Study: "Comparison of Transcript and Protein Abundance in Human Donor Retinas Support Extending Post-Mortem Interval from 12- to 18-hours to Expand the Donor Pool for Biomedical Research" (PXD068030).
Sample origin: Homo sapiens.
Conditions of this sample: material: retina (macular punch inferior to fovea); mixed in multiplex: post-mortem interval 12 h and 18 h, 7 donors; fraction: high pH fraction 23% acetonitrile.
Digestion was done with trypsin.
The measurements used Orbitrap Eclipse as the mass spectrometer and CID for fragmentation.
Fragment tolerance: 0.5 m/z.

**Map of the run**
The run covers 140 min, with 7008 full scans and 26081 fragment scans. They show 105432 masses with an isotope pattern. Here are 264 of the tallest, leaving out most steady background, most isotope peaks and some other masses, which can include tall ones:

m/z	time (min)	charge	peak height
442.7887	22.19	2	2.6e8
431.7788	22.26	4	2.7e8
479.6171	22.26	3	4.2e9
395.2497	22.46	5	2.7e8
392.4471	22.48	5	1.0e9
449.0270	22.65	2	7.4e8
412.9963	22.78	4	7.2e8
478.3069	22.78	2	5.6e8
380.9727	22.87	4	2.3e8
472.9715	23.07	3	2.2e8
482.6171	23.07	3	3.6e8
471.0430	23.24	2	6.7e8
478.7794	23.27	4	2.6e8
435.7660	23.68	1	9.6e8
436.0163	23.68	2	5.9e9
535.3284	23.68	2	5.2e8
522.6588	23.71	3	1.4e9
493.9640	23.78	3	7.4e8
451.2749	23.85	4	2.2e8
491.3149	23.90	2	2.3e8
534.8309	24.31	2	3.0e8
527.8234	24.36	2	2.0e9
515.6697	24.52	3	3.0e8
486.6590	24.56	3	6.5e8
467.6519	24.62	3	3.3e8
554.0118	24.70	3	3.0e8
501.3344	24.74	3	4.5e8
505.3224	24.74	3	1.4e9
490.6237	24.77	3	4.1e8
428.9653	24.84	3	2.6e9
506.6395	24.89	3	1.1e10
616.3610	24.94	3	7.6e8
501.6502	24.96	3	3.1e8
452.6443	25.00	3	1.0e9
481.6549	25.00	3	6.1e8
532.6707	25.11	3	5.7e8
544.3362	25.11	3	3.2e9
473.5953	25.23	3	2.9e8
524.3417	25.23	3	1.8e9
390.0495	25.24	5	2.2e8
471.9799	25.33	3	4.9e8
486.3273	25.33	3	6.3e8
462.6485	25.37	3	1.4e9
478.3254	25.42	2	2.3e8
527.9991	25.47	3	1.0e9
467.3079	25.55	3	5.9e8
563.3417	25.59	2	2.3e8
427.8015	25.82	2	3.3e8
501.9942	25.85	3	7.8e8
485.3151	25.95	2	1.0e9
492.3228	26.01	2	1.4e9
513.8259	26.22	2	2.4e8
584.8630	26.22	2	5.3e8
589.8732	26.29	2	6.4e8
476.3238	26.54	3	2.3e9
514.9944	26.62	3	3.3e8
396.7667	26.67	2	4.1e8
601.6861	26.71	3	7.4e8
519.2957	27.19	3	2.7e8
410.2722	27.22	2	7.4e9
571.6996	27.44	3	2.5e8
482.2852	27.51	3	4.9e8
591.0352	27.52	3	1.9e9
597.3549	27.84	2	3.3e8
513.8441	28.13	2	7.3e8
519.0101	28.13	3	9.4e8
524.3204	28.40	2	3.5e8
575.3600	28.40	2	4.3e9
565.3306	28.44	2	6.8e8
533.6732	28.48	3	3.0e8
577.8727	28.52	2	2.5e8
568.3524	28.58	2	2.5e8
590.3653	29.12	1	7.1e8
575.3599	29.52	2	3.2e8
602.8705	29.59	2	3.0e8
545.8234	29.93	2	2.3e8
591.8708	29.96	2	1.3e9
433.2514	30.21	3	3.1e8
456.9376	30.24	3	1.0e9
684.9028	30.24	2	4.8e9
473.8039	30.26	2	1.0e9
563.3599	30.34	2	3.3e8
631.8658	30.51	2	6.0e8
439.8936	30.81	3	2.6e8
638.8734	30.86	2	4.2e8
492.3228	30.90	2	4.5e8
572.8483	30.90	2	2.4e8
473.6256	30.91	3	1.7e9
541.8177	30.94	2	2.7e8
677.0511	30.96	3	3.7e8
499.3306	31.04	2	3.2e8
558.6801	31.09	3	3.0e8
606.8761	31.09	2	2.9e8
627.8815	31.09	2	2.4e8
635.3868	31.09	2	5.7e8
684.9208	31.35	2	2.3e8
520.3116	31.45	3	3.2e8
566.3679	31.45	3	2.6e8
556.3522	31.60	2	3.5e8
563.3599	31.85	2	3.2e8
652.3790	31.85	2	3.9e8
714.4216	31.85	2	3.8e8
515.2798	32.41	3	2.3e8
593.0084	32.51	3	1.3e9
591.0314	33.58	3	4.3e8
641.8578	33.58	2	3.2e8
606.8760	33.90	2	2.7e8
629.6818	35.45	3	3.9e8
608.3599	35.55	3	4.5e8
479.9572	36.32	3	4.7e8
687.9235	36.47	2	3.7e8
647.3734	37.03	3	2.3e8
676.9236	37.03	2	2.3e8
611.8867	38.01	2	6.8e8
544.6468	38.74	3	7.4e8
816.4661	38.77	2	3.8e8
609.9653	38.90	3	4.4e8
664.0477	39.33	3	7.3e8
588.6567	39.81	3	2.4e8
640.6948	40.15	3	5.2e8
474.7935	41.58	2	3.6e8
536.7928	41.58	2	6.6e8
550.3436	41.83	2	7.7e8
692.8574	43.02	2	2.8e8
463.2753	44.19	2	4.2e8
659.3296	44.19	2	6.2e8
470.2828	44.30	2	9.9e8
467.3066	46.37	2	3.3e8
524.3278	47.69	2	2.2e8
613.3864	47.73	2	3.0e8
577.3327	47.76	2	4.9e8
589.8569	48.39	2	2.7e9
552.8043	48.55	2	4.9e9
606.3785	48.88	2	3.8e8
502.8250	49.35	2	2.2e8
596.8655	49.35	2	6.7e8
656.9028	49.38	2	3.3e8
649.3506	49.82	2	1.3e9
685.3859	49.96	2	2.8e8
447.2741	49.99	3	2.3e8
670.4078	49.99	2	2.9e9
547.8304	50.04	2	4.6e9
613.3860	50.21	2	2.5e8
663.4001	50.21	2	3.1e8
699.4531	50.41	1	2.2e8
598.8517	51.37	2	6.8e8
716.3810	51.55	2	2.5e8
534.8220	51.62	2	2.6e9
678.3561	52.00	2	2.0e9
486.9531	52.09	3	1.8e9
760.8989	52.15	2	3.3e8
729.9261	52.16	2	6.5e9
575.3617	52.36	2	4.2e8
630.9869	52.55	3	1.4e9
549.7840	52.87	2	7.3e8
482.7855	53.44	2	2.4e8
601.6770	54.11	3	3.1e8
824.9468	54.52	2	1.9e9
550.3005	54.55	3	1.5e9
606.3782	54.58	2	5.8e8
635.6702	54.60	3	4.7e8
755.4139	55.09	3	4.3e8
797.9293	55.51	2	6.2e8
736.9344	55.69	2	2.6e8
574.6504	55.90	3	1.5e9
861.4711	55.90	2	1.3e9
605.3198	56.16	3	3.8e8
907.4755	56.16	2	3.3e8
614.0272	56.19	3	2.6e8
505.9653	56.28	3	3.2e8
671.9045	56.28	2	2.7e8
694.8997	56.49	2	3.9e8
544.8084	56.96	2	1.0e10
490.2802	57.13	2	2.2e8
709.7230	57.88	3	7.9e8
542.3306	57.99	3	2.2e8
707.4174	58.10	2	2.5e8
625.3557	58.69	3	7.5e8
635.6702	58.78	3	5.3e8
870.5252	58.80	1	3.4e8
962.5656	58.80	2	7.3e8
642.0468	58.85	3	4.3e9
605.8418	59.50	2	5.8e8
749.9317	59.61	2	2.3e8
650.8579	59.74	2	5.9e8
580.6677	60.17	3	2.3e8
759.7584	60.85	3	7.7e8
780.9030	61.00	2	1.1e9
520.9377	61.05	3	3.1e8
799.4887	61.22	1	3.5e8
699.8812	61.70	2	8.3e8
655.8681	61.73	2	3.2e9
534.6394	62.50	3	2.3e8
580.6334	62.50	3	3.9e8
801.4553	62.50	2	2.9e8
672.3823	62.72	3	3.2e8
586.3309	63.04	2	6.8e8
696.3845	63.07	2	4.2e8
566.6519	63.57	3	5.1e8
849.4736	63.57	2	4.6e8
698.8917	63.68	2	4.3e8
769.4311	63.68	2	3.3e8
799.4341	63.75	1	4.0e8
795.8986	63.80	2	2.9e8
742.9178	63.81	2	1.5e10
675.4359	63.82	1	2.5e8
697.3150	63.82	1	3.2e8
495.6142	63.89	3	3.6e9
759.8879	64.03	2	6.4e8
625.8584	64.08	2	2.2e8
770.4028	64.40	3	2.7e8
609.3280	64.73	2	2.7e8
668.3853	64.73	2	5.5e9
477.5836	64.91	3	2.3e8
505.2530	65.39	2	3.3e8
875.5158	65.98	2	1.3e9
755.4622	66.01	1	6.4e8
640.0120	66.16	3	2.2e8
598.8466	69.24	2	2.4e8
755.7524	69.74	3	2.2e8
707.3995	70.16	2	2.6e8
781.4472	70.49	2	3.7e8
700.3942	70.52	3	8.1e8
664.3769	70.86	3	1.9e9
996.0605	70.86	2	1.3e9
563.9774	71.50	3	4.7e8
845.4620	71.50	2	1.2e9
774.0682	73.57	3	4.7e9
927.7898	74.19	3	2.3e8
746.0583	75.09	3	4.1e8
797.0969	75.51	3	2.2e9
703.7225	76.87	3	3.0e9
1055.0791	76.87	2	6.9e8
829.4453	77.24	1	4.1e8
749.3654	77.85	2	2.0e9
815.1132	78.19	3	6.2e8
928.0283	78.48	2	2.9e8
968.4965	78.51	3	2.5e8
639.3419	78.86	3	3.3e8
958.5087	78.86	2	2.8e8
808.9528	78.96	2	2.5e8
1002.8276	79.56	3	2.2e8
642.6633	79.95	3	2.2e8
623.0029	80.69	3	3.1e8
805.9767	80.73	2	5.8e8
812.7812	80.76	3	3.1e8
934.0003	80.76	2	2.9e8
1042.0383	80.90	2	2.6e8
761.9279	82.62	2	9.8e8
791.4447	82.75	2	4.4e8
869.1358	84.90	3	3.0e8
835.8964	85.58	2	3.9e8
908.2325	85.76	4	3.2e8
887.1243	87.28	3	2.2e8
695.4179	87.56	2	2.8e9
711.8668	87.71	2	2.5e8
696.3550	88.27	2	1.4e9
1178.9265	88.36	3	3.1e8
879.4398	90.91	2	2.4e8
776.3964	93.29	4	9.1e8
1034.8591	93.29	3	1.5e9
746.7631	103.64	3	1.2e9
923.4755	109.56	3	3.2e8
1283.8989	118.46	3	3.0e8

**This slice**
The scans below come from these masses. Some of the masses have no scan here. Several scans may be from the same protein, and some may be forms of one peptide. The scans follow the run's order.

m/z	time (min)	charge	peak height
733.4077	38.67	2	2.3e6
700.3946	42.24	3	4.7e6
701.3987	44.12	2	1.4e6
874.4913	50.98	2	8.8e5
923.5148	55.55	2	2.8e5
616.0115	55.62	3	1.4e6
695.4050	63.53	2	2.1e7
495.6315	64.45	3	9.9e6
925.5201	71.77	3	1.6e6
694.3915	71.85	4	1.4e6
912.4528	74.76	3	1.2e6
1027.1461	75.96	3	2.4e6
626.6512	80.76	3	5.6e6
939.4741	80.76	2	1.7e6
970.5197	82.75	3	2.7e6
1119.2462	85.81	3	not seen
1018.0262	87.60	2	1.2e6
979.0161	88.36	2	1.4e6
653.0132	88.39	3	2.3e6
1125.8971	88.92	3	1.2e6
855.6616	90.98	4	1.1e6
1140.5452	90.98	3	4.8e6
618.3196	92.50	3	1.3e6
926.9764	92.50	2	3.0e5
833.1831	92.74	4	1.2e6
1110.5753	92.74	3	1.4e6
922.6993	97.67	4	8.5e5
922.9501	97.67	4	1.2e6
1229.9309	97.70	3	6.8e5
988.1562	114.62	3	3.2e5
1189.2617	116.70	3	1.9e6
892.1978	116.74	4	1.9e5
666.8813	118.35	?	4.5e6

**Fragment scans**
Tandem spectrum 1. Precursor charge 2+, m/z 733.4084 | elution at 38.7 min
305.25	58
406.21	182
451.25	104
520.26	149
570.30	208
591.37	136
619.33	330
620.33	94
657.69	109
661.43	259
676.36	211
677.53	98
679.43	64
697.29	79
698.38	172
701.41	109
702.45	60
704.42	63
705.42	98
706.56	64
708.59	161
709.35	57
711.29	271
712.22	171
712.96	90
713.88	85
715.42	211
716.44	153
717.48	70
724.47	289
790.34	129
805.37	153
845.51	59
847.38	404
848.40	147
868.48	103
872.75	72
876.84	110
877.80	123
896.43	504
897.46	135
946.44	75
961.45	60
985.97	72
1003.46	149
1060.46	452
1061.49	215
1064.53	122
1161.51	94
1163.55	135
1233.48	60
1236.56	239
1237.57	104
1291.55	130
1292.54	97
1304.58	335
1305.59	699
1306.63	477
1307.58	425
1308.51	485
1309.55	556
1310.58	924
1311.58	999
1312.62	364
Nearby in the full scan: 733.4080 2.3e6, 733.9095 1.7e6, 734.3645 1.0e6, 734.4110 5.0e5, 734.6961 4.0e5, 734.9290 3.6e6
Putative IDs: {"[TMTpro]-TGGVGGYPAVGAR": "99%"}
Marked peaks: 570.30 (y6) | 790.34 (y8) | 847.38 (y9) | 946.44 (y10) | 1003.46 (y11) | 1060.46 (y12) | 406.21 (b1) | 520.26 (b3) | 619.33 (b4) | 676.36 (b5) | 896.43 (b7) | 1064.53 (b9) | 1163.55 (b10) | 1291.55 (b12) | 591.37 (a4) | 705.42 (a6) | 868.48 (a7) | 724.47 (parent-H2O++) | 620.33 (b4 13C) | 677.53 (b5 13C) | 848.40 (y9 13C) | 897.46 (b7 13C) | 1061.49 (y12 13C) | 1292.54 (b12 13C)

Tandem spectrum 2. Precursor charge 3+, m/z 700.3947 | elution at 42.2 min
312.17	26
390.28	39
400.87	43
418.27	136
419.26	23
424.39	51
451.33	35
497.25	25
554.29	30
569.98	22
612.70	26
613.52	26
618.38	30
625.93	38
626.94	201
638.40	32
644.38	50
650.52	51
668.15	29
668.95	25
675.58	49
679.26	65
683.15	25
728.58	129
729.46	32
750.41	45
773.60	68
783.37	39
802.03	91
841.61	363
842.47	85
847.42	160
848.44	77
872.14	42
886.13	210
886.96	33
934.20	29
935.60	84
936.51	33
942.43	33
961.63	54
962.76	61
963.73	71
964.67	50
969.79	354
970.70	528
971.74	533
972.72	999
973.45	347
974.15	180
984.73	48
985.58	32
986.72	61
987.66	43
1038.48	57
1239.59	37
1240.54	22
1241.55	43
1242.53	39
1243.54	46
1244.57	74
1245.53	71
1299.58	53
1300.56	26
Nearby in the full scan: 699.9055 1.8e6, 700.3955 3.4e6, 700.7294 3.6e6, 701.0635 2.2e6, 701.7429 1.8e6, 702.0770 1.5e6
Putative IDs: {"[TMTpro]-LPERPGPSNPPVGPAPGR": "99%"}
Marked peaks: 554.29 (y6) | 750.41 (y8) | 847.42 (y9) | 424.39 (y9++) | 961.63 (y10) | 1299.58 (y14) | 650.52 (y14++) | 728.58 (y15++) | 841.61 (y17++) | 418.27 (b1) | 644.38 (b3) | 626.94 (b9++) | 675.58 (b10++) | 773.60 (b12++) | 802.03 (b13++) | 886.13 (b15++) | 312.17 (y3-NH3) | 390.28 (a1) | 419.26 (b1 13C) | 848.44 (y9 13C) | 1300.56 (y14 13C)

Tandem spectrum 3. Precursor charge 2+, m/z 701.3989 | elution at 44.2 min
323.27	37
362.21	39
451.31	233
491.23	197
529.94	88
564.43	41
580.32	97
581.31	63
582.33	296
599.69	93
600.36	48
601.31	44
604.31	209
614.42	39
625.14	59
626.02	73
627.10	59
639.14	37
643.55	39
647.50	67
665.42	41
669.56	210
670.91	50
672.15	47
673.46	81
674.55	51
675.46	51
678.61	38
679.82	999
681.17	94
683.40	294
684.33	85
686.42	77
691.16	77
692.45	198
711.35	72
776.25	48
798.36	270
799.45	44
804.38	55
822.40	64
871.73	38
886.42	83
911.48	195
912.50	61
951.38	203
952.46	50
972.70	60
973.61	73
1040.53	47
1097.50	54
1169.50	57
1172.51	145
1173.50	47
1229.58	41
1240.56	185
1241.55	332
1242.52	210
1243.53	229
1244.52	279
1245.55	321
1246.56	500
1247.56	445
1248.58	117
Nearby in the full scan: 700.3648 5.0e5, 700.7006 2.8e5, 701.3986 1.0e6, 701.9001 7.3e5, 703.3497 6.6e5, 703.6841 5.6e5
Putative IDs: {"[TMTpro]-GEISMEK[TMTpro]": "99%"}
Marked peaks: 451.31 (y1) | 580.32 (y2) | 711.35 (y3) | 798.36 (y4) | 911.48 (y5) | 1040.53 (y6) | 362.21 (b1) | 491.23 (b2) | 604.31 (b3) | 822.40 (b5) | 951.38 (b6) | 804.38 (b5-H2O) | 692.45 (parent-H2O++) | 799.45 (y4 13C) | 912.50 (y5 13C) | 952.46 (b6 13C)

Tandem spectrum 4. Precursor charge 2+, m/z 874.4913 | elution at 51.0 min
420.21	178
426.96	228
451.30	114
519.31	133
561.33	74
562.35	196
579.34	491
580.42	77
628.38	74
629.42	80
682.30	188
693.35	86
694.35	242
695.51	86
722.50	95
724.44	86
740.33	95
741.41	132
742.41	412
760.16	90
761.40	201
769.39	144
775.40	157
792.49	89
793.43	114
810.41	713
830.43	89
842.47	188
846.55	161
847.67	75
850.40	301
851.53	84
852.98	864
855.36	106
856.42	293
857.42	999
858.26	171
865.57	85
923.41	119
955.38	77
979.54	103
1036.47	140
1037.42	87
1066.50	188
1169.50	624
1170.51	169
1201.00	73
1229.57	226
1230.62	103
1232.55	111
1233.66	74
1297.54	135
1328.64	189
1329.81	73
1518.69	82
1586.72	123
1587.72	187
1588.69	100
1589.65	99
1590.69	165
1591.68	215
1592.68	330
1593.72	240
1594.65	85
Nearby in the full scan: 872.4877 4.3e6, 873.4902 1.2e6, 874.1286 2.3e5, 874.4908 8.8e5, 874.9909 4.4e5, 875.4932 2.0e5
Putative IDs: {"[TMTpro]-DVYSVSVDQK[TMTpro]": "99%"}
Marked peaks: 451.30 (y1) | 579.34 (y2) | 694.35 (y3) | 793.43 (y4) | 979.54 (y6) | 1066.50 (y7) | 1229.57 (y8) | 1328.64 (y9) | 420.21 (b1) | 519.31 (b2) | 682.30 (b3) | 769.39 (b4) | 955.38 (b6) | 1169.50 (b8) | 1297.54 (b9) | 561.33 (y2-H2O) | 562.35 (y2-NH3) | 775.40 (y4-H2O) | 850.40 (b5-H2O) | 1036.47 (b7-H2O) | 741.41 (a4) | 865.57 (parent-H2O++) | 580.42 (y2 13C) | 695.51 (y3 13C) | 851.53 (b5-H2O 13C) | 1037.42 (b7-H2O 13C) | 1170.51 (b8 13C) | 1230.62 (y8 13C) | 1329.81 (y9 13C)

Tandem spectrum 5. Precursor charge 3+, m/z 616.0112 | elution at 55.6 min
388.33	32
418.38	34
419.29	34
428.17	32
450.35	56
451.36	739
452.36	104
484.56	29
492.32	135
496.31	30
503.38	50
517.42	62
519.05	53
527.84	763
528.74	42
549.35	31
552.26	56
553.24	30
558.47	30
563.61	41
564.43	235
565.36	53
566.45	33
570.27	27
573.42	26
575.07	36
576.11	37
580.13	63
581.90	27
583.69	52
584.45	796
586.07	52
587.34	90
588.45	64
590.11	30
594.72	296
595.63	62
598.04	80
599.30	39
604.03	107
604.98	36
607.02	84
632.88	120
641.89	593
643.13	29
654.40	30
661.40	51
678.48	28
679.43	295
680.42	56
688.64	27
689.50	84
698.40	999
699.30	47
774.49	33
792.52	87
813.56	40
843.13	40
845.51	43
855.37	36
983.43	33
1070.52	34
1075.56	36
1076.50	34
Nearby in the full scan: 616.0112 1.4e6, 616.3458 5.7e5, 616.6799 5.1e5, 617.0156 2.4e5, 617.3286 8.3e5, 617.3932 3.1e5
Putative IDs: {"[TMTpro]-YDGSQQALDLK[TMTpro]": "99%"}
Marked peaks: 451.36 (y1) | 564.43 (y2) | 679.43 (y3) | 792.52 (y4) | 604.03 (y8++) | 855.37 (b5) | 983.43 (b6) | 492.32 (b6++) | 527.84 (b7++) | 584.45 (b8++) | 641.89 (b9++) | 698.40 (b10++) | 661.40 (y3-H2O) | 774.49 (y4-H2O) | 689.50 (b10-H2O++) | 452.36 (y1 13C) | 680.42 (y3 13C)

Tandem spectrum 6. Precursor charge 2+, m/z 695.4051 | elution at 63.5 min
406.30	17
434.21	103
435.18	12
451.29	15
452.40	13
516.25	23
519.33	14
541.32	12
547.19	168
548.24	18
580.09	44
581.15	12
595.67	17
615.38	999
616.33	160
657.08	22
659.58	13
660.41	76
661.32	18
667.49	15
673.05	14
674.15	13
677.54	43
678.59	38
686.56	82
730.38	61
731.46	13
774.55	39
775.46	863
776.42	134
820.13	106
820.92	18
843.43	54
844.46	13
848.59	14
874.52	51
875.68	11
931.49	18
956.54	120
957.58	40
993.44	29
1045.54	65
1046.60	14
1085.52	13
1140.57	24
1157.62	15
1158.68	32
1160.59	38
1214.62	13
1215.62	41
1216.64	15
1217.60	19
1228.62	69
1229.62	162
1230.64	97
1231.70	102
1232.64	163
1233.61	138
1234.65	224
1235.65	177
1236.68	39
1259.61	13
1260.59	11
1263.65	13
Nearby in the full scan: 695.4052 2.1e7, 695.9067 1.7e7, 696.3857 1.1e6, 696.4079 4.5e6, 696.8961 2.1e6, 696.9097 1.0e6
Putative IDs: {"[TMTpro]-ELLDVGNIGR": "99%"}
Marked peaks: 516.25 (y5) | 615.38 (y6) | 730.38 (y7) | 843.43 (y8) | 956.54 (y9) | 434.21 (b1) | 547.19 (b2) | 660.41 (b3) | 775.46 (b4) | 874.52 (b5) | 1045.54 (b7) | 1158.68 (b8) | 1215.62 (b9) | 1140.57 (b8-H2O) | 686.56 (parent-H2O++) | 435.18 (b1 13C) | 548.24 (b2 13C) | 616.33 (y6 13C) | 661.32 (b3 13C) | 731.46 (y7 13C) | 776.42 (b4 13C) | 844.46 (y8 13C) | 875.68 (b5 13C) | 957.58 (y9 13C) | 1046.60 (b7 13C) | 1216.64 (b9 13C)

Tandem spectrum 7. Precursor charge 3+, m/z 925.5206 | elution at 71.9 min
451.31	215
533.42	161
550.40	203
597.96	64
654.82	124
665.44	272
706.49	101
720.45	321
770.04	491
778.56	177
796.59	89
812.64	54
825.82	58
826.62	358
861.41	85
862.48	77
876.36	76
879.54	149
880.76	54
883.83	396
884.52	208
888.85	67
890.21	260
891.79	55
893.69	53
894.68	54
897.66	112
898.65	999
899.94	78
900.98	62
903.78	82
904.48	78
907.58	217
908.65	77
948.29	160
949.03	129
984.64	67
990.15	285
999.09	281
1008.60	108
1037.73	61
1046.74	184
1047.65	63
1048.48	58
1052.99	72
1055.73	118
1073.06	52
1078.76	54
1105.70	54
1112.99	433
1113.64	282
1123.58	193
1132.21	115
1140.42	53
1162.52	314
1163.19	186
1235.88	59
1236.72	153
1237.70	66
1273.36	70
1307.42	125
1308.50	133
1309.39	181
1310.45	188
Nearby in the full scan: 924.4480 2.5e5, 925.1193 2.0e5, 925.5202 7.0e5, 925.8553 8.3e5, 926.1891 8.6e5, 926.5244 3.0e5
Putative IDs: {"[TMTpro]-NK[TMTpro]VDENMVIDETLDVK[TMTpro]": "99%"}
Marked peaks: 451.31 (y1) | 550.40 (y2) | 665.44 (y3) | 778.56 (y4) | 879.54 (y5) | 1008.60 (y6) | 1123.58 (y7) | 1236.72 (y8) | 597.96 (b5++) | 654.82 (b6++) | 720.45 (b7++) | 770.04 (b8++) | 826.62 (b9++) | 883.83 (b10++) | 999.09 (b12++) | 1055.73 (b13++) | 1112.99 (b14++) | 1162.52 (b15++) | 1105.70 (y7-H2O) | 990.15 (b12-H2O++) | 1046.74 (b13-H2O++) | 533.42 (y2-NH3 or b4++) | 1237.70 (y8 13C)

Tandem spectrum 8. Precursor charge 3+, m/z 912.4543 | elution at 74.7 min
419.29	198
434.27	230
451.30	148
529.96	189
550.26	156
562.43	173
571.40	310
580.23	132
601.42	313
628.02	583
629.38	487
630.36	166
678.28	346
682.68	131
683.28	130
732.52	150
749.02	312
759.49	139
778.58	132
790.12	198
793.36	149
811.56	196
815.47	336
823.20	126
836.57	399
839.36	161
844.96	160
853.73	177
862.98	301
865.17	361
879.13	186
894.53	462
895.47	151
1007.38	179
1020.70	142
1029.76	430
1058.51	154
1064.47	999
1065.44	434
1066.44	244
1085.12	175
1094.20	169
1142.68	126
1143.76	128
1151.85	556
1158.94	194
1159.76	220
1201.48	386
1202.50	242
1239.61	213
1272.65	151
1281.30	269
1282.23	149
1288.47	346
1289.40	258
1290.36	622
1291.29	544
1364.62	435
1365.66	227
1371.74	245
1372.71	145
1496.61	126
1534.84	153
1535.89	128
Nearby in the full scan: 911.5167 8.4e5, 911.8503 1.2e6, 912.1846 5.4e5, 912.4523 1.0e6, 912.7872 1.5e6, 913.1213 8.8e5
Putative IDs: {"[TMTpro]-NPIWNETLVYHGITDEDMQR": "99%"}
Marked peaks: 434.27 (y3) | 678.28 (y5) | 793.36 (y6) | 894.53 (y7) | 1007.38 (y8) | 1064.47 (y9) | 1201.48 (y10) | 1364.62 (y11) | 682.68 (y11++) | 732.52 (y12++) | 839.36 (y14++) | 1158.94 (y19++) | 419.29 (b1) | 629.38 (b3) | 815.47 (b4) | 1058.51 (b6) | 529.96 (b6++) | 1272.65 (b8) | 1371.74 (b9) | 1534.84 (b10) | 836.57 (b11++) | 865.17 (b12++) | 1029.76 (b15++) | 1094.20 (b16++) | 1151.85 (b17++) | 1281.30 (b19++) | 1020.70 (b15-H2O++) | 1085.12 (b16-H2O++) | 601.42 (a3 or y10++) | 1142.68 (b17-H2O++ or b7-NH3) | 630.36 (b3 13C) | 895.47 (y7 13C) | 1065.44 (y9 13C) | 1202.50 (y10 13C) | 1365.66 (y11 13C) | 1372.71 (b9 13C) | 1535.89 (b10 13C)

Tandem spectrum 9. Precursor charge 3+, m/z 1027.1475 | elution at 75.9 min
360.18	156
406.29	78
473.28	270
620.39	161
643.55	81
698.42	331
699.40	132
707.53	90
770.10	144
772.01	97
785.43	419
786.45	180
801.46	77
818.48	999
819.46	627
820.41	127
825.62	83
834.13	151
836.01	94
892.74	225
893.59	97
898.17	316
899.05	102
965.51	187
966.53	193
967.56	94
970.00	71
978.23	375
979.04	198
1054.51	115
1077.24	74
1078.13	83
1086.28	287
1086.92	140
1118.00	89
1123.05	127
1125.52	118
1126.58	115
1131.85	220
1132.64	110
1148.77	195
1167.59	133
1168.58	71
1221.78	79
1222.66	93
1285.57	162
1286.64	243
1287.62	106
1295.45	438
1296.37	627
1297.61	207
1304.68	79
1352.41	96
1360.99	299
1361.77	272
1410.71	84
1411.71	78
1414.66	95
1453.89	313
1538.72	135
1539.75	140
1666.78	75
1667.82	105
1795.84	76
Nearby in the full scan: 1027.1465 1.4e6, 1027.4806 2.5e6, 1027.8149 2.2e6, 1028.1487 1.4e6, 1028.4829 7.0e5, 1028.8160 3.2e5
Putative IDs: {"[TMTpro]-TYESPGDLENQQQC[Carbamidomethyl]C[Carbamidomethyl]FPTFLNAR": "99%"}
Marked peaks: 360.18 (y3) | 473.28 (y4) | 620.39 (y5) | 818.48 (y7) | 965.51 (y8) | 1125.52 (y9) | 1285.57 (y10) | 643.55 (y10++) | 707.53 (y11++) | 892.74 (y14++) | 406.29 (b1) | 698.42 (b3) | 785.43 (b4) | 1054.51 (b7) | 1167.59 (b8) | 1410.71 (b10) | 1538.72 (b11) | 770.10 (b11++) | 1666.78 (b12) | 834.13 (b12++) | 898.17 (b13++) | 978.23 (b14++) | 1131.85 (b16++) | 1360.99 (b20++) | 801.46 (y7-NH3) | 1221.78 (b18-H2O++) | 1295.45 (b19-H2O++) | 699.40 (b3 13C) | 786.45 (b4 13C) | 819.46 (y7 13C) | 1168.58 (b8 13C) | 1411.71 (b10 13C) | 1539.75 (b11 13C)

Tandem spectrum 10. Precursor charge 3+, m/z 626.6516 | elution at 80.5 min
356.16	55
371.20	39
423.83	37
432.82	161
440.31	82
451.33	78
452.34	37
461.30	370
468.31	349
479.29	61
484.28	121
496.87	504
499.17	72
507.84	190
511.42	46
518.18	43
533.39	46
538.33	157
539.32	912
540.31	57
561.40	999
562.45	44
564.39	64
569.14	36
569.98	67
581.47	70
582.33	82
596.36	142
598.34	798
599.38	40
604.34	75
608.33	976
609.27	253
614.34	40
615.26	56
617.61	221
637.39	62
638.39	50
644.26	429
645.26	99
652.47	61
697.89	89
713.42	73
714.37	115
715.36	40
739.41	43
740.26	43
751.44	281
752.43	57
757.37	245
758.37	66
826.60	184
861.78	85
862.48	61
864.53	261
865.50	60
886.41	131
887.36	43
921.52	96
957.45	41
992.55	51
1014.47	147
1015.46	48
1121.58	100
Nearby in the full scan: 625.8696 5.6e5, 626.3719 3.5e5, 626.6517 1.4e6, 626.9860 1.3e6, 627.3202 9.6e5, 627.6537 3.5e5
Putative IDs: {"[TMTpro]-VEAFLGAELC[Carbamidomethyl]QEAH": "99%"}
Marked peaks: 356.16 (y3) | 484.28 (y4) | 644.26 (y5) | 757.37 (y6) | 886.41 (y7) | 957.45 (y8) | 479.29 (y8++) | 1014.47 (y9) | 507.84 (y9++) | 564.39 (y10++) | 533.39 (b2) | 604.34 (b3) | 751.44 (b4) | 864.53 (b5) | 432.82 (b5++) | 921.52 (b6) | 461.30 (b6++) | 992.55 (b7) | 496.87 (b7++) | 1121.58 (b8) | 561.40 (b8++) | 697.89 (b10++) | 826.60 (b12++) | 861.78 (b13++) | 739.41 (y6-H2O) | 645.26 (y5 13C) | 752.43 (b4 13C) | 758.37 (y6 13C) | 865.50 (b5 13C) | 887.36 (y7 13C) | 1015.46 (y9 13C)

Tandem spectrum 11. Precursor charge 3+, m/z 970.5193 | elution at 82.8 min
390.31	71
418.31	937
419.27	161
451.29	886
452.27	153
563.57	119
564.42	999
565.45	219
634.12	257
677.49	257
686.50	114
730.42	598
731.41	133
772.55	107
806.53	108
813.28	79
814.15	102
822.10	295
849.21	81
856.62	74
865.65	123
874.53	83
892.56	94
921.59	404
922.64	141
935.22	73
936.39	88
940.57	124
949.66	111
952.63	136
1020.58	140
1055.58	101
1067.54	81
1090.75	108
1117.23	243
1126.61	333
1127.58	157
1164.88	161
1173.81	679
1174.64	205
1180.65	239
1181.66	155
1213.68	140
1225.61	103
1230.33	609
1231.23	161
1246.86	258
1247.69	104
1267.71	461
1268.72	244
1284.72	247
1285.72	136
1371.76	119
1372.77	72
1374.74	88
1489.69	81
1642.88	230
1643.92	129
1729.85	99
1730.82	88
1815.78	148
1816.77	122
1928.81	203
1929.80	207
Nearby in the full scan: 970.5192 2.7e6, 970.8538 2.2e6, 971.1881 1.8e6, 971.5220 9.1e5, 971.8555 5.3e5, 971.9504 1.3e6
Putative IDs: {"[TMTpro]-IPSQPLDASASGDVSC[Carbamidomethyl]VDEILK[TMTpro]": "99%"}
Marked peaks: 451.29 (y1) | 564.42 (y2) | 677.49 (y3) | 806.53 (y4) | 921.59 (y5) | 1020.58 (y6) | 1180.65 (y7) | 1267.71 (y8) | 849.21 (y13++) | 892.56 (y14++) | 1090.75 (y18++) | 1246.86 (y21++) | 418.31 (b1) | 730.42 (b4) | 940.57 (b6) | 1055.58 (b7) | 1126.61 (b8) | 1213.68 (b9) | 1284.72 (b10) | 1371.76 (b11) | 686.50 (b11++) | 772.55 (b13++) | 1642.88 (b14) | 822.10 (b14++) | 1729.85 (b15) | 865.65 (b15++) | 1117.23 (b19++) | 1173.81 (b20++) | 1230.33 (b21++) | 856.62 (b15-H2O++) | 390.31 (a1) | 419.27 (b1 13C) | 452.27 (y1 13C) | 565.45 (y2 13C) | 731.41 (b4 13C) | 922.64 (y5 13C) | 1127.58 (b8 13C) | 1181.66 (y7 13C) | 1268.72 (y8 13C) | 1285.72 (b10 13C) | 1372.77 (b11 13C) | 1643.92 (b14 13C) | 1730.82 (b15 13C)

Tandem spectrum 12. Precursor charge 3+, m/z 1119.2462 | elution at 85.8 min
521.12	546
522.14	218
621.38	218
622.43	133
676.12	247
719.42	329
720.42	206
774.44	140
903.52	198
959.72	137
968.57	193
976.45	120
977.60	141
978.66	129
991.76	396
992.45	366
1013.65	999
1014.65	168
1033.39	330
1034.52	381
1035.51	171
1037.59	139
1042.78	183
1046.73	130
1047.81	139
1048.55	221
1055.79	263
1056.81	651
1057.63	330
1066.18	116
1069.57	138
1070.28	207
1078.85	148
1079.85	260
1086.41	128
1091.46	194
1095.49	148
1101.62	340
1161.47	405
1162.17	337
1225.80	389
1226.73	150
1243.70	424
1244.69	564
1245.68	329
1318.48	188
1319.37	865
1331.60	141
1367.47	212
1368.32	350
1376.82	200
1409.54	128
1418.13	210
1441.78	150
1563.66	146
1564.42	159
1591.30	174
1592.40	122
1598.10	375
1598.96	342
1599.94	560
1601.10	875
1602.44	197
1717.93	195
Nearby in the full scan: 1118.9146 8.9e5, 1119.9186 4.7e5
Putative IDs: {"[TMTpro]-GLEDGEAGEEEEK[TMTpro]EPLPSLDVFLSR picked at isotope +2": "80%", "other": "20%"}
Marked peaks: 621.38 (y5) | 1243.70 (y11) | 903.52 (y13++) | 774.44 (y17+++) | 1318.48 (y21++) | 719.42 (b4) | 976.45 (b7) | 991.76 (b13++) | 1055.79 (b14++) | 1095.49 (b15-H2O++) | 1033.39 (y9 or b8) | 1161.47 (y17++ or b16++)

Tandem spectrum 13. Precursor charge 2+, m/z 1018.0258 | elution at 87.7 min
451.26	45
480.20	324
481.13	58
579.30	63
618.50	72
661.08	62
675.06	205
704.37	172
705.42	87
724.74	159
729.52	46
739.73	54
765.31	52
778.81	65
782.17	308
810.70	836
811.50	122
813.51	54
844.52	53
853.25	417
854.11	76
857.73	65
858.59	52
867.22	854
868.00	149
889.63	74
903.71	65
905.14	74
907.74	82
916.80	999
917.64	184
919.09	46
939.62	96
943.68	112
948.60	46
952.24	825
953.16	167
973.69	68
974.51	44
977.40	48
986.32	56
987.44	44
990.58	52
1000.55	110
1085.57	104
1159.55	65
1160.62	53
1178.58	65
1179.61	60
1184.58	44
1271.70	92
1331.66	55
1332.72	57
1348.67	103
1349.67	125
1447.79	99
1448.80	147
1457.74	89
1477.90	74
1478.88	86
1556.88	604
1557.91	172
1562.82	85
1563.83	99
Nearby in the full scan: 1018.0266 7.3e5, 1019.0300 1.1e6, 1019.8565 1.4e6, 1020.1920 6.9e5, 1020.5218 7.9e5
Putative IDs: {"[TMTpro]-HFDPFTEGIVDGIVAN": "99%"}
Marked peaks: 986.32 (y10) | 1331.66 (y13) | 704.37 (b3) | 948.60 (b5) | 1178.58 (b7) | 1348.67 (b9) | 675.06 (b9++) | 1447.79 (b10) | 1562.82 (b11) | 782.17 (b11++) | 810.70 (b12++) | 867.22 (b13++) | 916.80 (b14++) | 952.24 (b15++) | 705.42 (b3 13C) | 987.44 (y10 13C) | 1179.61 (b7 13C) | 1332.72 (y13 13C) | 1563.83 (b11 13C)

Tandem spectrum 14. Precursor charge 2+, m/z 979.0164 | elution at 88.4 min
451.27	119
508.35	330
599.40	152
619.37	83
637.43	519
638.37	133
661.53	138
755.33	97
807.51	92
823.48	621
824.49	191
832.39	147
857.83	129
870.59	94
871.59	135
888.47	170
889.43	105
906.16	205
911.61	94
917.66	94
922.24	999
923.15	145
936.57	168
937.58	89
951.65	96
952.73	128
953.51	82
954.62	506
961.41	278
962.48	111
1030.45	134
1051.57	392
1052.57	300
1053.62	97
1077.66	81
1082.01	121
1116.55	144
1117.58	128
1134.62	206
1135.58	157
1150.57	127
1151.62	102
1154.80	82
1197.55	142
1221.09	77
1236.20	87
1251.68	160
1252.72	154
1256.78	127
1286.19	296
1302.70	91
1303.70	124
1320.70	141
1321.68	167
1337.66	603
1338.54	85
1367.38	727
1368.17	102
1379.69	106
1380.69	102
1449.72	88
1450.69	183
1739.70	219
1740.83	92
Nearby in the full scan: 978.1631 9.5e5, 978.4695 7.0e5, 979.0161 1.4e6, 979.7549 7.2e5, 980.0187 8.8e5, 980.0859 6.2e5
Putative IDs: {"TTDIFQTVDLWEGK[TMTpro]": "99%"}
Marked peaks: 451.27 (y1) | 508.35 (y2) | 637.43 (y3) | 823.48 (y4) | 936.57 (y5) | 1051.57 (y6) | 1150.57 (y7) | 1251.68 (y8) | 1379.69 (y9) | 807.51 (b7) | 1134.62 (b10) | 1320.70 (b11) | 1449.72 (b12) | 619.37 (y3-H2O) | 888.47 (b8-H2O) | 1116.55 (b10-H2O) | 1302.70 (b11-H2O) | 1303.70 (b11-NH3) | 638.37 (y3 13C) | 824.49 (y4 13C) | 937.58 (y5 13C) | 1052.57 (y6 13C) | 1135.58 (b10 13C) | 1151.62 (y7 13C) | 1252.72 (y8 13C) | 1380.69 (y9 13C)

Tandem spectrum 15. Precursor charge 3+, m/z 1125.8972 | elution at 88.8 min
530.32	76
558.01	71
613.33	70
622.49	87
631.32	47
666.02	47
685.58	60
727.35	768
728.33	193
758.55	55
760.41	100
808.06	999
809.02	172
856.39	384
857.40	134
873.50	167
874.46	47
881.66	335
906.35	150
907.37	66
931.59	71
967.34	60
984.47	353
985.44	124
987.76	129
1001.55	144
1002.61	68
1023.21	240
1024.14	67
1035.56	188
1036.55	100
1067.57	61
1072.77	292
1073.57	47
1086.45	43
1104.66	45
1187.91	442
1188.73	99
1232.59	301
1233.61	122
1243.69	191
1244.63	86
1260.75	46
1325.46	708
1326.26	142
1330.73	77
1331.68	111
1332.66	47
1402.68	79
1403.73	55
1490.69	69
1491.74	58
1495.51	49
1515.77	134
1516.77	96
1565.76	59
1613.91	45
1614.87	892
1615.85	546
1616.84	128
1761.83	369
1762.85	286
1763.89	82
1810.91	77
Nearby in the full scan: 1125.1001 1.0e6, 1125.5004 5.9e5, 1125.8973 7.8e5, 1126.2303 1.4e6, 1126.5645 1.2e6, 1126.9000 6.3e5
Putative IDs: {"[TMTpro]-EYYIQLESGQVPVYAVTFQEPENDPR": "99%"}
Marked peaks: 727.35 (y6) | 856.39 (y7) | 984.47 (y8) | 1232.59 (y10) | 1331.68 (y11) | 1402.68 (y12) | 1565.76 (y13) | 1761.83 (y15) | 881.66 (y15++) | 760.41 (b3) | 873.50 (b4) | 1001.55 (b5) | 1243.69 (b7) | 622.49 (b7++) | 1330.73 (b8) | 1515.77 (b10) | 1614.87 (b11) | 808.06 (b11++) | 1810.91 (b13) | 906.35 (b13++) | 987.76 (b14++) | 1023.21 (b15++) | 1072.77 (b16++) | 1260.75 (b19++) | 1325.46 (b20++) | 1495.51 (b23++) | 613.33 (y5-NH3) | 967.34 (y8-NH3) | 1187.91 (y21++ or b18-H2O++) | 728.33 (y6 13C) | 857.40 (y7 13C) | 874.46 (b4 13C) | 985.44 (y8 13C) | 1002.61 (b5 13C) | 1233.61 (y10 13C) | 1244.63 (b7 13C) | 1332.66 (y11 13C) | 1403.73 (y12 13C) | 1516.77 (b10 13C) | 1615.85 (b11 13C) | 1762.85 (y15 13C)

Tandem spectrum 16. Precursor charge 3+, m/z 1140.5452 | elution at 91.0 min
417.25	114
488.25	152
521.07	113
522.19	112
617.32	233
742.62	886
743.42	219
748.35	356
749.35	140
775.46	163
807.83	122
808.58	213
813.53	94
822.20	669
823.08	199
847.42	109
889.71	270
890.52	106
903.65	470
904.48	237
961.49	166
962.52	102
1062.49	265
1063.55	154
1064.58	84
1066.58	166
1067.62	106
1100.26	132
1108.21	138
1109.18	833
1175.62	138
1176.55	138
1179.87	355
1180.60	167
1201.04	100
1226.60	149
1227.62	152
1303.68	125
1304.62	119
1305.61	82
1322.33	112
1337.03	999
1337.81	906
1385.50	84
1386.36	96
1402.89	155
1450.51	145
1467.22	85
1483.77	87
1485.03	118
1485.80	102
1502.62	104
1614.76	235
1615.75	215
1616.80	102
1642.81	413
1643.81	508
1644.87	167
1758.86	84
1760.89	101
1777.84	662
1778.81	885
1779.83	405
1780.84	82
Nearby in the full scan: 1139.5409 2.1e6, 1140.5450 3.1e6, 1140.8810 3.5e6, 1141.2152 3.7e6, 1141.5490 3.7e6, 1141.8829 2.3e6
Putative IDs: {"[TMTpro]-EEVLQYC[Carbamidomethyl]QEMYPELQITNVMEANQR": "99%"}
Marked peaks: 417.25 (y3) | 488.25 (y4) | 617.32 (y5) | 748.35 (y6) | 847.42 (y7) | 961.49 (y8) | 1062.49 (y9) | 1175.62 (y10) | 1303.68 (y11) | 1642.81 (y14) | 822.20 (y14++) | 903.65 (y15++) | 775.46 (b4) | 1066.58 (b6) | 1226.60 (b7) | 1483.77 (b9) | 742.62 (b9++) | 1614.76 (b10) | 1777.84 (b11) | 1179.87 (b16++) | 1337.03 (b19++) | 1760.89 (b11-NH3) | 749.35 (y6 13C) | 962.52 (y8 13C) | 1063.55 (y9 13C) | 1067.62 (b6 13C) | 1304.62 (y11 13C) | 1615.75 (b10 13C) | 1643.81 (y14 13C) | 1778.81 (b11 13C)

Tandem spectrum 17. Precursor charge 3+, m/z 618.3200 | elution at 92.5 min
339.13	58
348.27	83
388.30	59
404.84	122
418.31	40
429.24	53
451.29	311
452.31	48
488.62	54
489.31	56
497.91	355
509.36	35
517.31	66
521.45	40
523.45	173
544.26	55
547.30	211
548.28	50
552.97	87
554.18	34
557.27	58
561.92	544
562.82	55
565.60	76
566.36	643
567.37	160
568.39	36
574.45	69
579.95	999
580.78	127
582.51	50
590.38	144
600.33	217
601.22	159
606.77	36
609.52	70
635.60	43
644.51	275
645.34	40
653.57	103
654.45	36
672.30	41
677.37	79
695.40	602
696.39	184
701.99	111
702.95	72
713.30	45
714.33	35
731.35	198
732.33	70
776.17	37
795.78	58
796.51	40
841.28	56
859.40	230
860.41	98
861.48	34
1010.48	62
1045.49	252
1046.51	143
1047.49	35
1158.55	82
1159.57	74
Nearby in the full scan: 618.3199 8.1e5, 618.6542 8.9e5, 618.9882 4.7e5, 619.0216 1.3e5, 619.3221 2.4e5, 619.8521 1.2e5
Putative IDs: {"TAMDQALQWLEDK[TMTpro]": "99%"}
Marked peaks: 451.29 (y1) | 566.36 (y2) | 695.40 (y3) | 348.27 (y3++) | 404.84 (y4++) | 497.91 (y5++) | 561.92 (y6++) | 547.30 (b5) | 731.35 (b7) | 859.40 (b8) | 1045.49 (b9) | 523.45 (b9++) | 1158.55 (b10) | 579.95 (b10++) | 644.51 (b11++) | 701.99 (b12++) | 677.37 (y3-H2O) | 552.97 (y6-H2O++) | 600.33 (b6-H2O) | 713.30 (b7-H2O) | 452.31 (y1 13C) | 567.37 (y2 13C) | 696.39 (y3 13C) | 732.33 (b7 13C) | 860.41 (b8 13C) | 1046.51 (b9 13C) | 1159.57 (b10 13C)

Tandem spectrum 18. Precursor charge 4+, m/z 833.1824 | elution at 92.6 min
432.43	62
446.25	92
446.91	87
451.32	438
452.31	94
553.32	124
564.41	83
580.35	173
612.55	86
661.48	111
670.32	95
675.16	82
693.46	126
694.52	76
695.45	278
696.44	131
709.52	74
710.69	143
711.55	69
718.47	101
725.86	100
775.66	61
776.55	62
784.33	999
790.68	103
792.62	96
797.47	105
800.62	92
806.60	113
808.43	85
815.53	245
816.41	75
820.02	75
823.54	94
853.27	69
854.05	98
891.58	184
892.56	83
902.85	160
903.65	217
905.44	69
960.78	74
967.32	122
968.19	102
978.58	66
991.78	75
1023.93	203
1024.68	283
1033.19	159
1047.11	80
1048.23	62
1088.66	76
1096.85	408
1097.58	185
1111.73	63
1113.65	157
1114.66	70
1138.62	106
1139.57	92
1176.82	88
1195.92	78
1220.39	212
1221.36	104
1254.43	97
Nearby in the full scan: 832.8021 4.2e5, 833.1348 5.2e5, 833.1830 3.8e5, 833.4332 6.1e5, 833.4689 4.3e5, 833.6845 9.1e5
Putative IDs: {"[TMTpro]-VYQPVSC[Carbamidomethyl]PLSDLSENVESVVNEEK[TMTpro]": "99%"}
Marked peaks: 451.32 (y1) | 580.35 (y2) | 709.52 (y3) | 823.54 (y4) | 790.68 (y11++) | 991.78 (y15++) | 1096.85 (y17++) | 1176.82 (y18++) | 1220.39 (y19++) | 695.45 (b3) | 792.62 (b4) | 891.58 (b5) | 978.58 (b6) | 1138.62 (b7) | 1047.11 (b16++) | 1111.73 (b17++) | 1254.43 (b20++) | 905.44 (y5-NH3) | 452.31 (y1 13C) | 696.44 (b3 13C) | 892.56 (b5 13C) | 1139.57 (b7 13C)

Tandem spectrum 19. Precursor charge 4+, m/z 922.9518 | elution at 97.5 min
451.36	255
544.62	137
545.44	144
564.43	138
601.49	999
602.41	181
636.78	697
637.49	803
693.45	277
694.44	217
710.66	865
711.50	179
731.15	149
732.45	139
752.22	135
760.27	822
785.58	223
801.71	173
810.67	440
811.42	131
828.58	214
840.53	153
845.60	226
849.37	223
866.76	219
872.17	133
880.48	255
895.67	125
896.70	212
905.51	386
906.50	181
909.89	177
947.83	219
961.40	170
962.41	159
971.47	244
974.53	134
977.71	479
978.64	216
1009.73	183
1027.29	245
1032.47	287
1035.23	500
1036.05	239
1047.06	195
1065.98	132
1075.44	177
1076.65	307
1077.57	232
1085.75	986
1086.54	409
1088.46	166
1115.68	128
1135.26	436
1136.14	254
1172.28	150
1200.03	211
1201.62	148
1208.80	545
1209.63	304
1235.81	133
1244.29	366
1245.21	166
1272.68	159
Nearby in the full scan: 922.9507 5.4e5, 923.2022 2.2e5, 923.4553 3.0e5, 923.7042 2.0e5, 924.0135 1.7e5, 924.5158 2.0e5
Putative IDs: {"[TMTpro]-QLADLENLAFVTDGNFDSASSLNSDNLDAGNR picked at isotope +1": "75%", "[TMTpro]-QLADLENLAFVTDGNFDSASSLNSDNLDAGN[Deamidated]R": "10%", "[TMTpro]-QLADLENLAFVTDGNFDSASSLNSDN[Deamidated]LDAGNR": "5%", "other": "10%"}
A deamidated peptide is hard to tell from a heavier isotope of the unmodified one.
Marked peaks under the best match: 961.40 (y9) | 1075.44 (y10) | 977.71 (y19++) | 1035.23 (y20++) | 1085.75 (y21++) | 1135.26 (y22++) | 1208.80 (y23++) | 1244.29 (y24++) | 732.45 (b4) | 845.60 (b5) | 974.53 (b6) | 1088.46 (b7) | 1201.62 (b8) | 1272.68 (b9) | 1027.29 (b16++)

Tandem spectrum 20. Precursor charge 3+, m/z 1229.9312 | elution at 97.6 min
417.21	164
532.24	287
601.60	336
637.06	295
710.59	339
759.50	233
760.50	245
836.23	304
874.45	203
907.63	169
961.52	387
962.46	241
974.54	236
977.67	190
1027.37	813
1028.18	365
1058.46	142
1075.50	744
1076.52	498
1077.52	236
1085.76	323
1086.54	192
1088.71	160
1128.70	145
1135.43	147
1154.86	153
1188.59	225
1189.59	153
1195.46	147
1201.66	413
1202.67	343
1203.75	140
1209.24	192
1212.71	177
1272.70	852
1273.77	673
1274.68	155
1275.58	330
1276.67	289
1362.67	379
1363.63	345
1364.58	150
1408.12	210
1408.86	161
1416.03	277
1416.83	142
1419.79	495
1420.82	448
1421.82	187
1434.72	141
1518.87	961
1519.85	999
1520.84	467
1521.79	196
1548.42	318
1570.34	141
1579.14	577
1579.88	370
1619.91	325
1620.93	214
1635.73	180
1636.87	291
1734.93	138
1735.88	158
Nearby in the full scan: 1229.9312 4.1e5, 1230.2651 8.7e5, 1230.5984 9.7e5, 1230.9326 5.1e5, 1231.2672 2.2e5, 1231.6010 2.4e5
Putative IDs: {"[TMTpro]-QLADLENLAFVTDGNFDSASSLNSDNLDAGNR": "99%"}
Marked peaks: 417.21 (y4) | 532.24 (y5) | 759.50 (y7) | 874.45 (y8) | 961.52 (y9) | 1075.50 (y10) | 1188.59 (y11) | 1275.58 (y12) | 1362.67 (y13) | 1635.73 (y16) | 977.67 (y19++) | 1085.76 (y21++) | 1135.43 (y22++) | 974.54 (b6) | 1088.71 (b7) | 1201.66 (b8) | 1272.70 (b9) | 637.06 (b9++) | 1419.79 (b10) | 710.59 (b10++) | 1518.87 (b11) | 1619.91 (b12) | 1734.93 (b13) | 1027.37 (b16++) | 1408.12 (b24++) | 1579.14 (b27++) | 1058.46 (y10-NH3) | 1154.86 (b19-H2O++) | 962.46 (y9 13C) | 1076.52 (y10 13C) | 1189.59 (y11 13C) | 1202.67 (b8 13C) | 1273.77 (b9 13C) | 1276.67 (y12 13C) | 1363.63 (y13 13C) | 1420.82 (b10 13C) | 1519.85 (b11 13C) | 1620.93 (b12 13C) | 1735.88 (b13 13C)

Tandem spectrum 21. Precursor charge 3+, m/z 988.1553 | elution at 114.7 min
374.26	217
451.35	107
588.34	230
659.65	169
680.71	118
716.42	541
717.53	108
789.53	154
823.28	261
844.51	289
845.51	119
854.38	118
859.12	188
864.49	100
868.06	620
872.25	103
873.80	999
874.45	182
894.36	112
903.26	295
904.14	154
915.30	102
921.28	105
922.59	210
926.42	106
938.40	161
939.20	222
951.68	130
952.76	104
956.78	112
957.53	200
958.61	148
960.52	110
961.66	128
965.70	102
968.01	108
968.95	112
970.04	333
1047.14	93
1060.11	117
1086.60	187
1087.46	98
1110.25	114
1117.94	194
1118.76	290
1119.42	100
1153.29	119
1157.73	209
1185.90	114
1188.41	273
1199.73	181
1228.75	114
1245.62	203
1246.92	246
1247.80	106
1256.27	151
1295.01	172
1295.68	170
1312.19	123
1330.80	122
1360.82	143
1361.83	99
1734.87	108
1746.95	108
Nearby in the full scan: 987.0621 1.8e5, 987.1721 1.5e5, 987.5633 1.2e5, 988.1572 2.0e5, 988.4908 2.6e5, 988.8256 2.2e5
Putative IDs: {"[TMTpro]-WGLQDN[Deamidated]DLLDQMAAELQQDVAQR": "75%", "[TMTpro]-WGLQDNDLLDQ[Deamidated]MAAELQQDVAQR": "10%", "other": "15%"}
The doubt is over which residue is modified.
Marked peaks under the best match: 374.26 (y3) | 588.34 (y5) | 716.42 (y6) | 844.51 (y7) | 957.53 (y8) | 1086.60 (y9) | 1157.73 (y10) | 1228.75 (y11) | 915.30 (y16++) | 789.53 (b4) | 1360.82 (b9) | 1734.87 (b12) | 868.06 (b12++) | 939.20 (b14++) | 1060.11 (b16++) | 1188.41 (b18++) | 1245.62 (b19++) | 1330.80 (b21++) | 717.53 (y6 13C) | 845.51 (y7 13C) | 958.61 (y8 13C) | 1361.83 (b9 13C)

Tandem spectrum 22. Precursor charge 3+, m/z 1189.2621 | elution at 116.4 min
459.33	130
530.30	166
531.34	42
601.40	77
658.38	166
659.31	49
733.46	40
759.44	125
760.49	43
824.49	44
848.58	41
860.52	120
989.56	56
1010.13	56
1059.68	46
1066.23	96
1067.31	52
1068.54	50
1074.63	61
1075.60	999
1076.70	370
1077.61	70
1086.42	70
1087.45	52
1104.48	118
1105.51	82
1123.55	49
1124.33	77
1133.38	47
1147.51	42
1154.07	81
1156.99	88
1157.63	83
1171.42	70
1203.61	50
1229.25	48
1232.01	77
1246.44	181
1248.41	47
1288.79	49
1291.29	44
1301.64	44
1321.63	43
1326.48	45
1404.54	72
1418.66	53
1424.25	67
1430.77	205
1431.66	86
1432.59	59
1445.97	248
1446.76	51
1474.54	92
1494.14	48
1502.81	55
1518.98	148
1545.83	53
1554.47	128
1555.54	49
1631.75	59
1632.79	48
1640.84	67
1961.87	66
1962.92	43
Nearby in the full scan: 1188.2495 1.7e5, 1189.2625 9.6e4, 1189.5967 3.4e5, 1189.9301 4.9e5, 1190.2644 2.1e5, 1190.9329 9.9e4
Putative IDs: {"[TMTpro]-EWLDNIPEEPILMTYELADETTGAAGGGLR": "99%"}
Marked peaks: 459.33 (y5) | 530.30 (y6) | 601.40 (y7) | 658.38 (y8) | 759.44 (y9) | 860.52 (y10) | 989.56 (y11) | 1104.48 (y12) | 1288.79 (y14) | 1133.38 (y22++) | 1246.44 (y24++) | 733.46 (b3) | 848.58 (b4) | 1075.60 (b6) | 1301.64 (b8) | 1430.77 (b9) | 1640.84 (b11) | 1518.98 (b24++) | 1554.47 (b25++) | 1157.63 (y13-H2O) | 1059.68 (y21-H2O++) | 1066.23 (b15-H2O++) | 1445.97 (b22-H2O++) | 1474.54 (b23-H2O++) | 531.34 (y6 13C) | 659.31 (y8 13C) | 760.49 (y9 13C) | 1076.70 (b6 13C) | 1105.51 (y12 13C) | 1431.66 (b9 13C)

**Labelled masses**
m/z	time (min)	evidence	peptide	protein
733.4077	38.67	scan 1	[TMTpro]-TGGVGGYPAVGAR	RPH3A
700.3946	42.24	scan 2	[TMTpro]-LPERPGPSNPPVGPAPGR	RP1L1
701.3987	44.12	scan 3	[TMTpro]-GEISMEK[TMTpro]	MFAP1
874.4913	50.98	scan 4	[TMTpro]-DVYSVSVDQK[TMTpro]	DPCD
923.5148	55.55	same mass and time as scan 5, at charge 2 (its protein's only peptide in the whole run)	[TMTpro]-YDGSQQALDLK[TMTpro]	NXF1 (rests on one peptide)
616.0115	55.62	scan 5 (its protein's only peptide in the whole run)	[TMTpro]-YDGSQQALDLK[TMTpro]	NXF1 (rests on one peptide)
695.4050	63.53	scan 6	[TMTpro]-ELLDVGNIGR	PLCB1
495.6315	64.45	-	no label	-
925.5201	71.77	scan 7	[TMTpro]-NK[TMTpro]VDENMVIDETLDVK[TMTpro]	APLP2
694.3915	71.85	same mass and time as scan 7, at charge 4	[TMTpro]-NK[TMTpro]VDENMVIDETLDVK[TMTpro]	APLP2
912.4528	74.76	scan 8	[TMTpro]-NPIWNETLVYHGITDEDMQR	RPH3A
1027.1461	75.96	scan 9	[TMTpro]-TYESPGDLENQQQC[Carbamidomethyl]C[Carbamidomethyl]FPTFLNAR	RP1L1
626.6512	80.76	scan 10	[TMTpro]-VEAFLGAELC[Carbamidomethyl]QEAH	GSTT2B (or a close relative)
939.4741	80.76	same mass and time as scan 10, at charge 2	[TMTpro]-VEAFLGAELC[Carbamidomethyl]QEAH	GSTT2B (or a close relative)
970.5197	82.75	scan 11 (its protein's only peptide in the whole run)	[TMTpro]-IPSQPLDASASGDVSC[Carbamidomethyl]VDEILK[TMTpro]	AFF4 (rests on one peptide)
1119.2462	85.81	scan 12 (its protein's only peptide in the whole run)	[TMTpro]-GLEDGEAGEEEEK[TMTpro]EPLPSLDVFLSR picked at isotope +2 (uncertain)	ESS2, if the peptide is right (rests on one peptide)
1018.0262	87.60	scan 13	[TMTpro]-HFDPFTEGIVDGIVAN	PLCB1
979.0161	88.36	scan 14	TTDIFQTVDLWEGK[TMTpro]	TAGLN2 (or a close relative)
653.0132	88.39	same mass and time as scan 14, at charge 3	TTDIFQTVDLWEGK[TMTpro]	TAGLN2 (or a close relative)
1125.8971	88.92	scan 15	[TMTpro]-EYYIQLESGQVPVYAVTFQEPENDPR	AHCTF1
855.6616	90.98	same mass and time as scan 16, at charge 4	[TMTpro]-EEVLQYC[Carbamidomethyl]QEMYPELQITNVMEANQR	APLP2
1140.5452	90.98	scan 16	[TMTpro]-EEVLQYC[Carbamidomethyl]QEMYPELQITNVMEANQR	APLP2
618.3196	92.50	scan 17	TAMDQALQWLEDK[TMTpro]	GSTT2B (or a close relative)
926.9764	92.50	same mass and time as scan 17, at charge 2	TAMDQALQWLEDK[TMTpro]	GSTT2B (or a close relative)
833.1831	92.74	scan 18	[TMTpro]-VYQPVSC[Carbamidomethyl]PLSDLSENVESVVNEEK[TMTpro]	SCAF11
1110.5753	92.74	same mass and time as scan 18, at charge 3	[TMTpro]-VYQPVSC[Carbamidomethyl]PLSDLSENVESVVNEEK[TMTpro]	SCAF11
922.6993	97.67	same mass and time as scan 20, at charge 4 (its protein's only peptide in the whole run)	[TMTpro]-QLADLENLAFVTDGNFDSASSLNSDNLDAGNR	TRMT1L (rests on one peptide)
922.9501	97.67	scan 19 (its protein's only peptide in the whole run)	[TMTpro]-QLADLENLAFVTDGNFDSASSLNSDNLDAGNR picked at isotope +1 (uncertain)	TRMT1L (rests on one peptide)
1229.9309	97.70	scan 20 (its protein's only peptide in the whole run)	[TMTpro]-QLADLENLAFVTDGNFDSASSLNSDNLDAGNR	TRMT1L (rests on one peptide)
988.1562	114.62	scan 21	[TMTpro]-WGLQDN[Deamidated]DLLDQMAAELQQDVAQR (site uncertain)	RP1L1
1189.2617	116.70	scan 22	[TMTpro]-EWLDNIPEEPILMTYELADETTGAAGGGLR	RP1L1
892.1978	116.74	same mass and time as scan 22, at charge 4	[TMTpro]-EWLDNIPEEPILMTYELADETTGAAGGGLR	RP1L1
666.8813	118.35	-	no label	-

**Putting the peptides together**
- Scans 1 and 8: 2 peptides of Rabphilin-3A (RPH3A, Q9Y2J0). These scans cover residues 333-345 and 456-475 of its 694 residues.
- Scans 2, 9, 21 and 22: 4 peptides of Retinitis pigmentosa 1-like 1 protein (RP1L1, Q8IWN7). These scans cover residues 274-291, 959-988, 1243-1265 and 1545-1567 of its 2400 residues.
- Scans 6 and 13: 2 peptides of 1-phosphatidylinositol 4,5-bisphosphate phosphodiesterase beta-1 (PLCB1, Q9NQ66). These scans cover residues 88-97 and 661-676 of its 1216 residues.
- Scans 7 and 16: 2 peptides of Amyloid beta precursor like protein 2 (APLP2, Q06481). These scans cover residues 85-109 and 647-662 of its 763 residues.
- Scans 10 and 17: 2 peptides of Glutathione S-transferase theta-2B (GSTT2B, P0CG30). These scans cover residues 137-149 and 197-210 of its 244 residues. Each could also come from a close relative.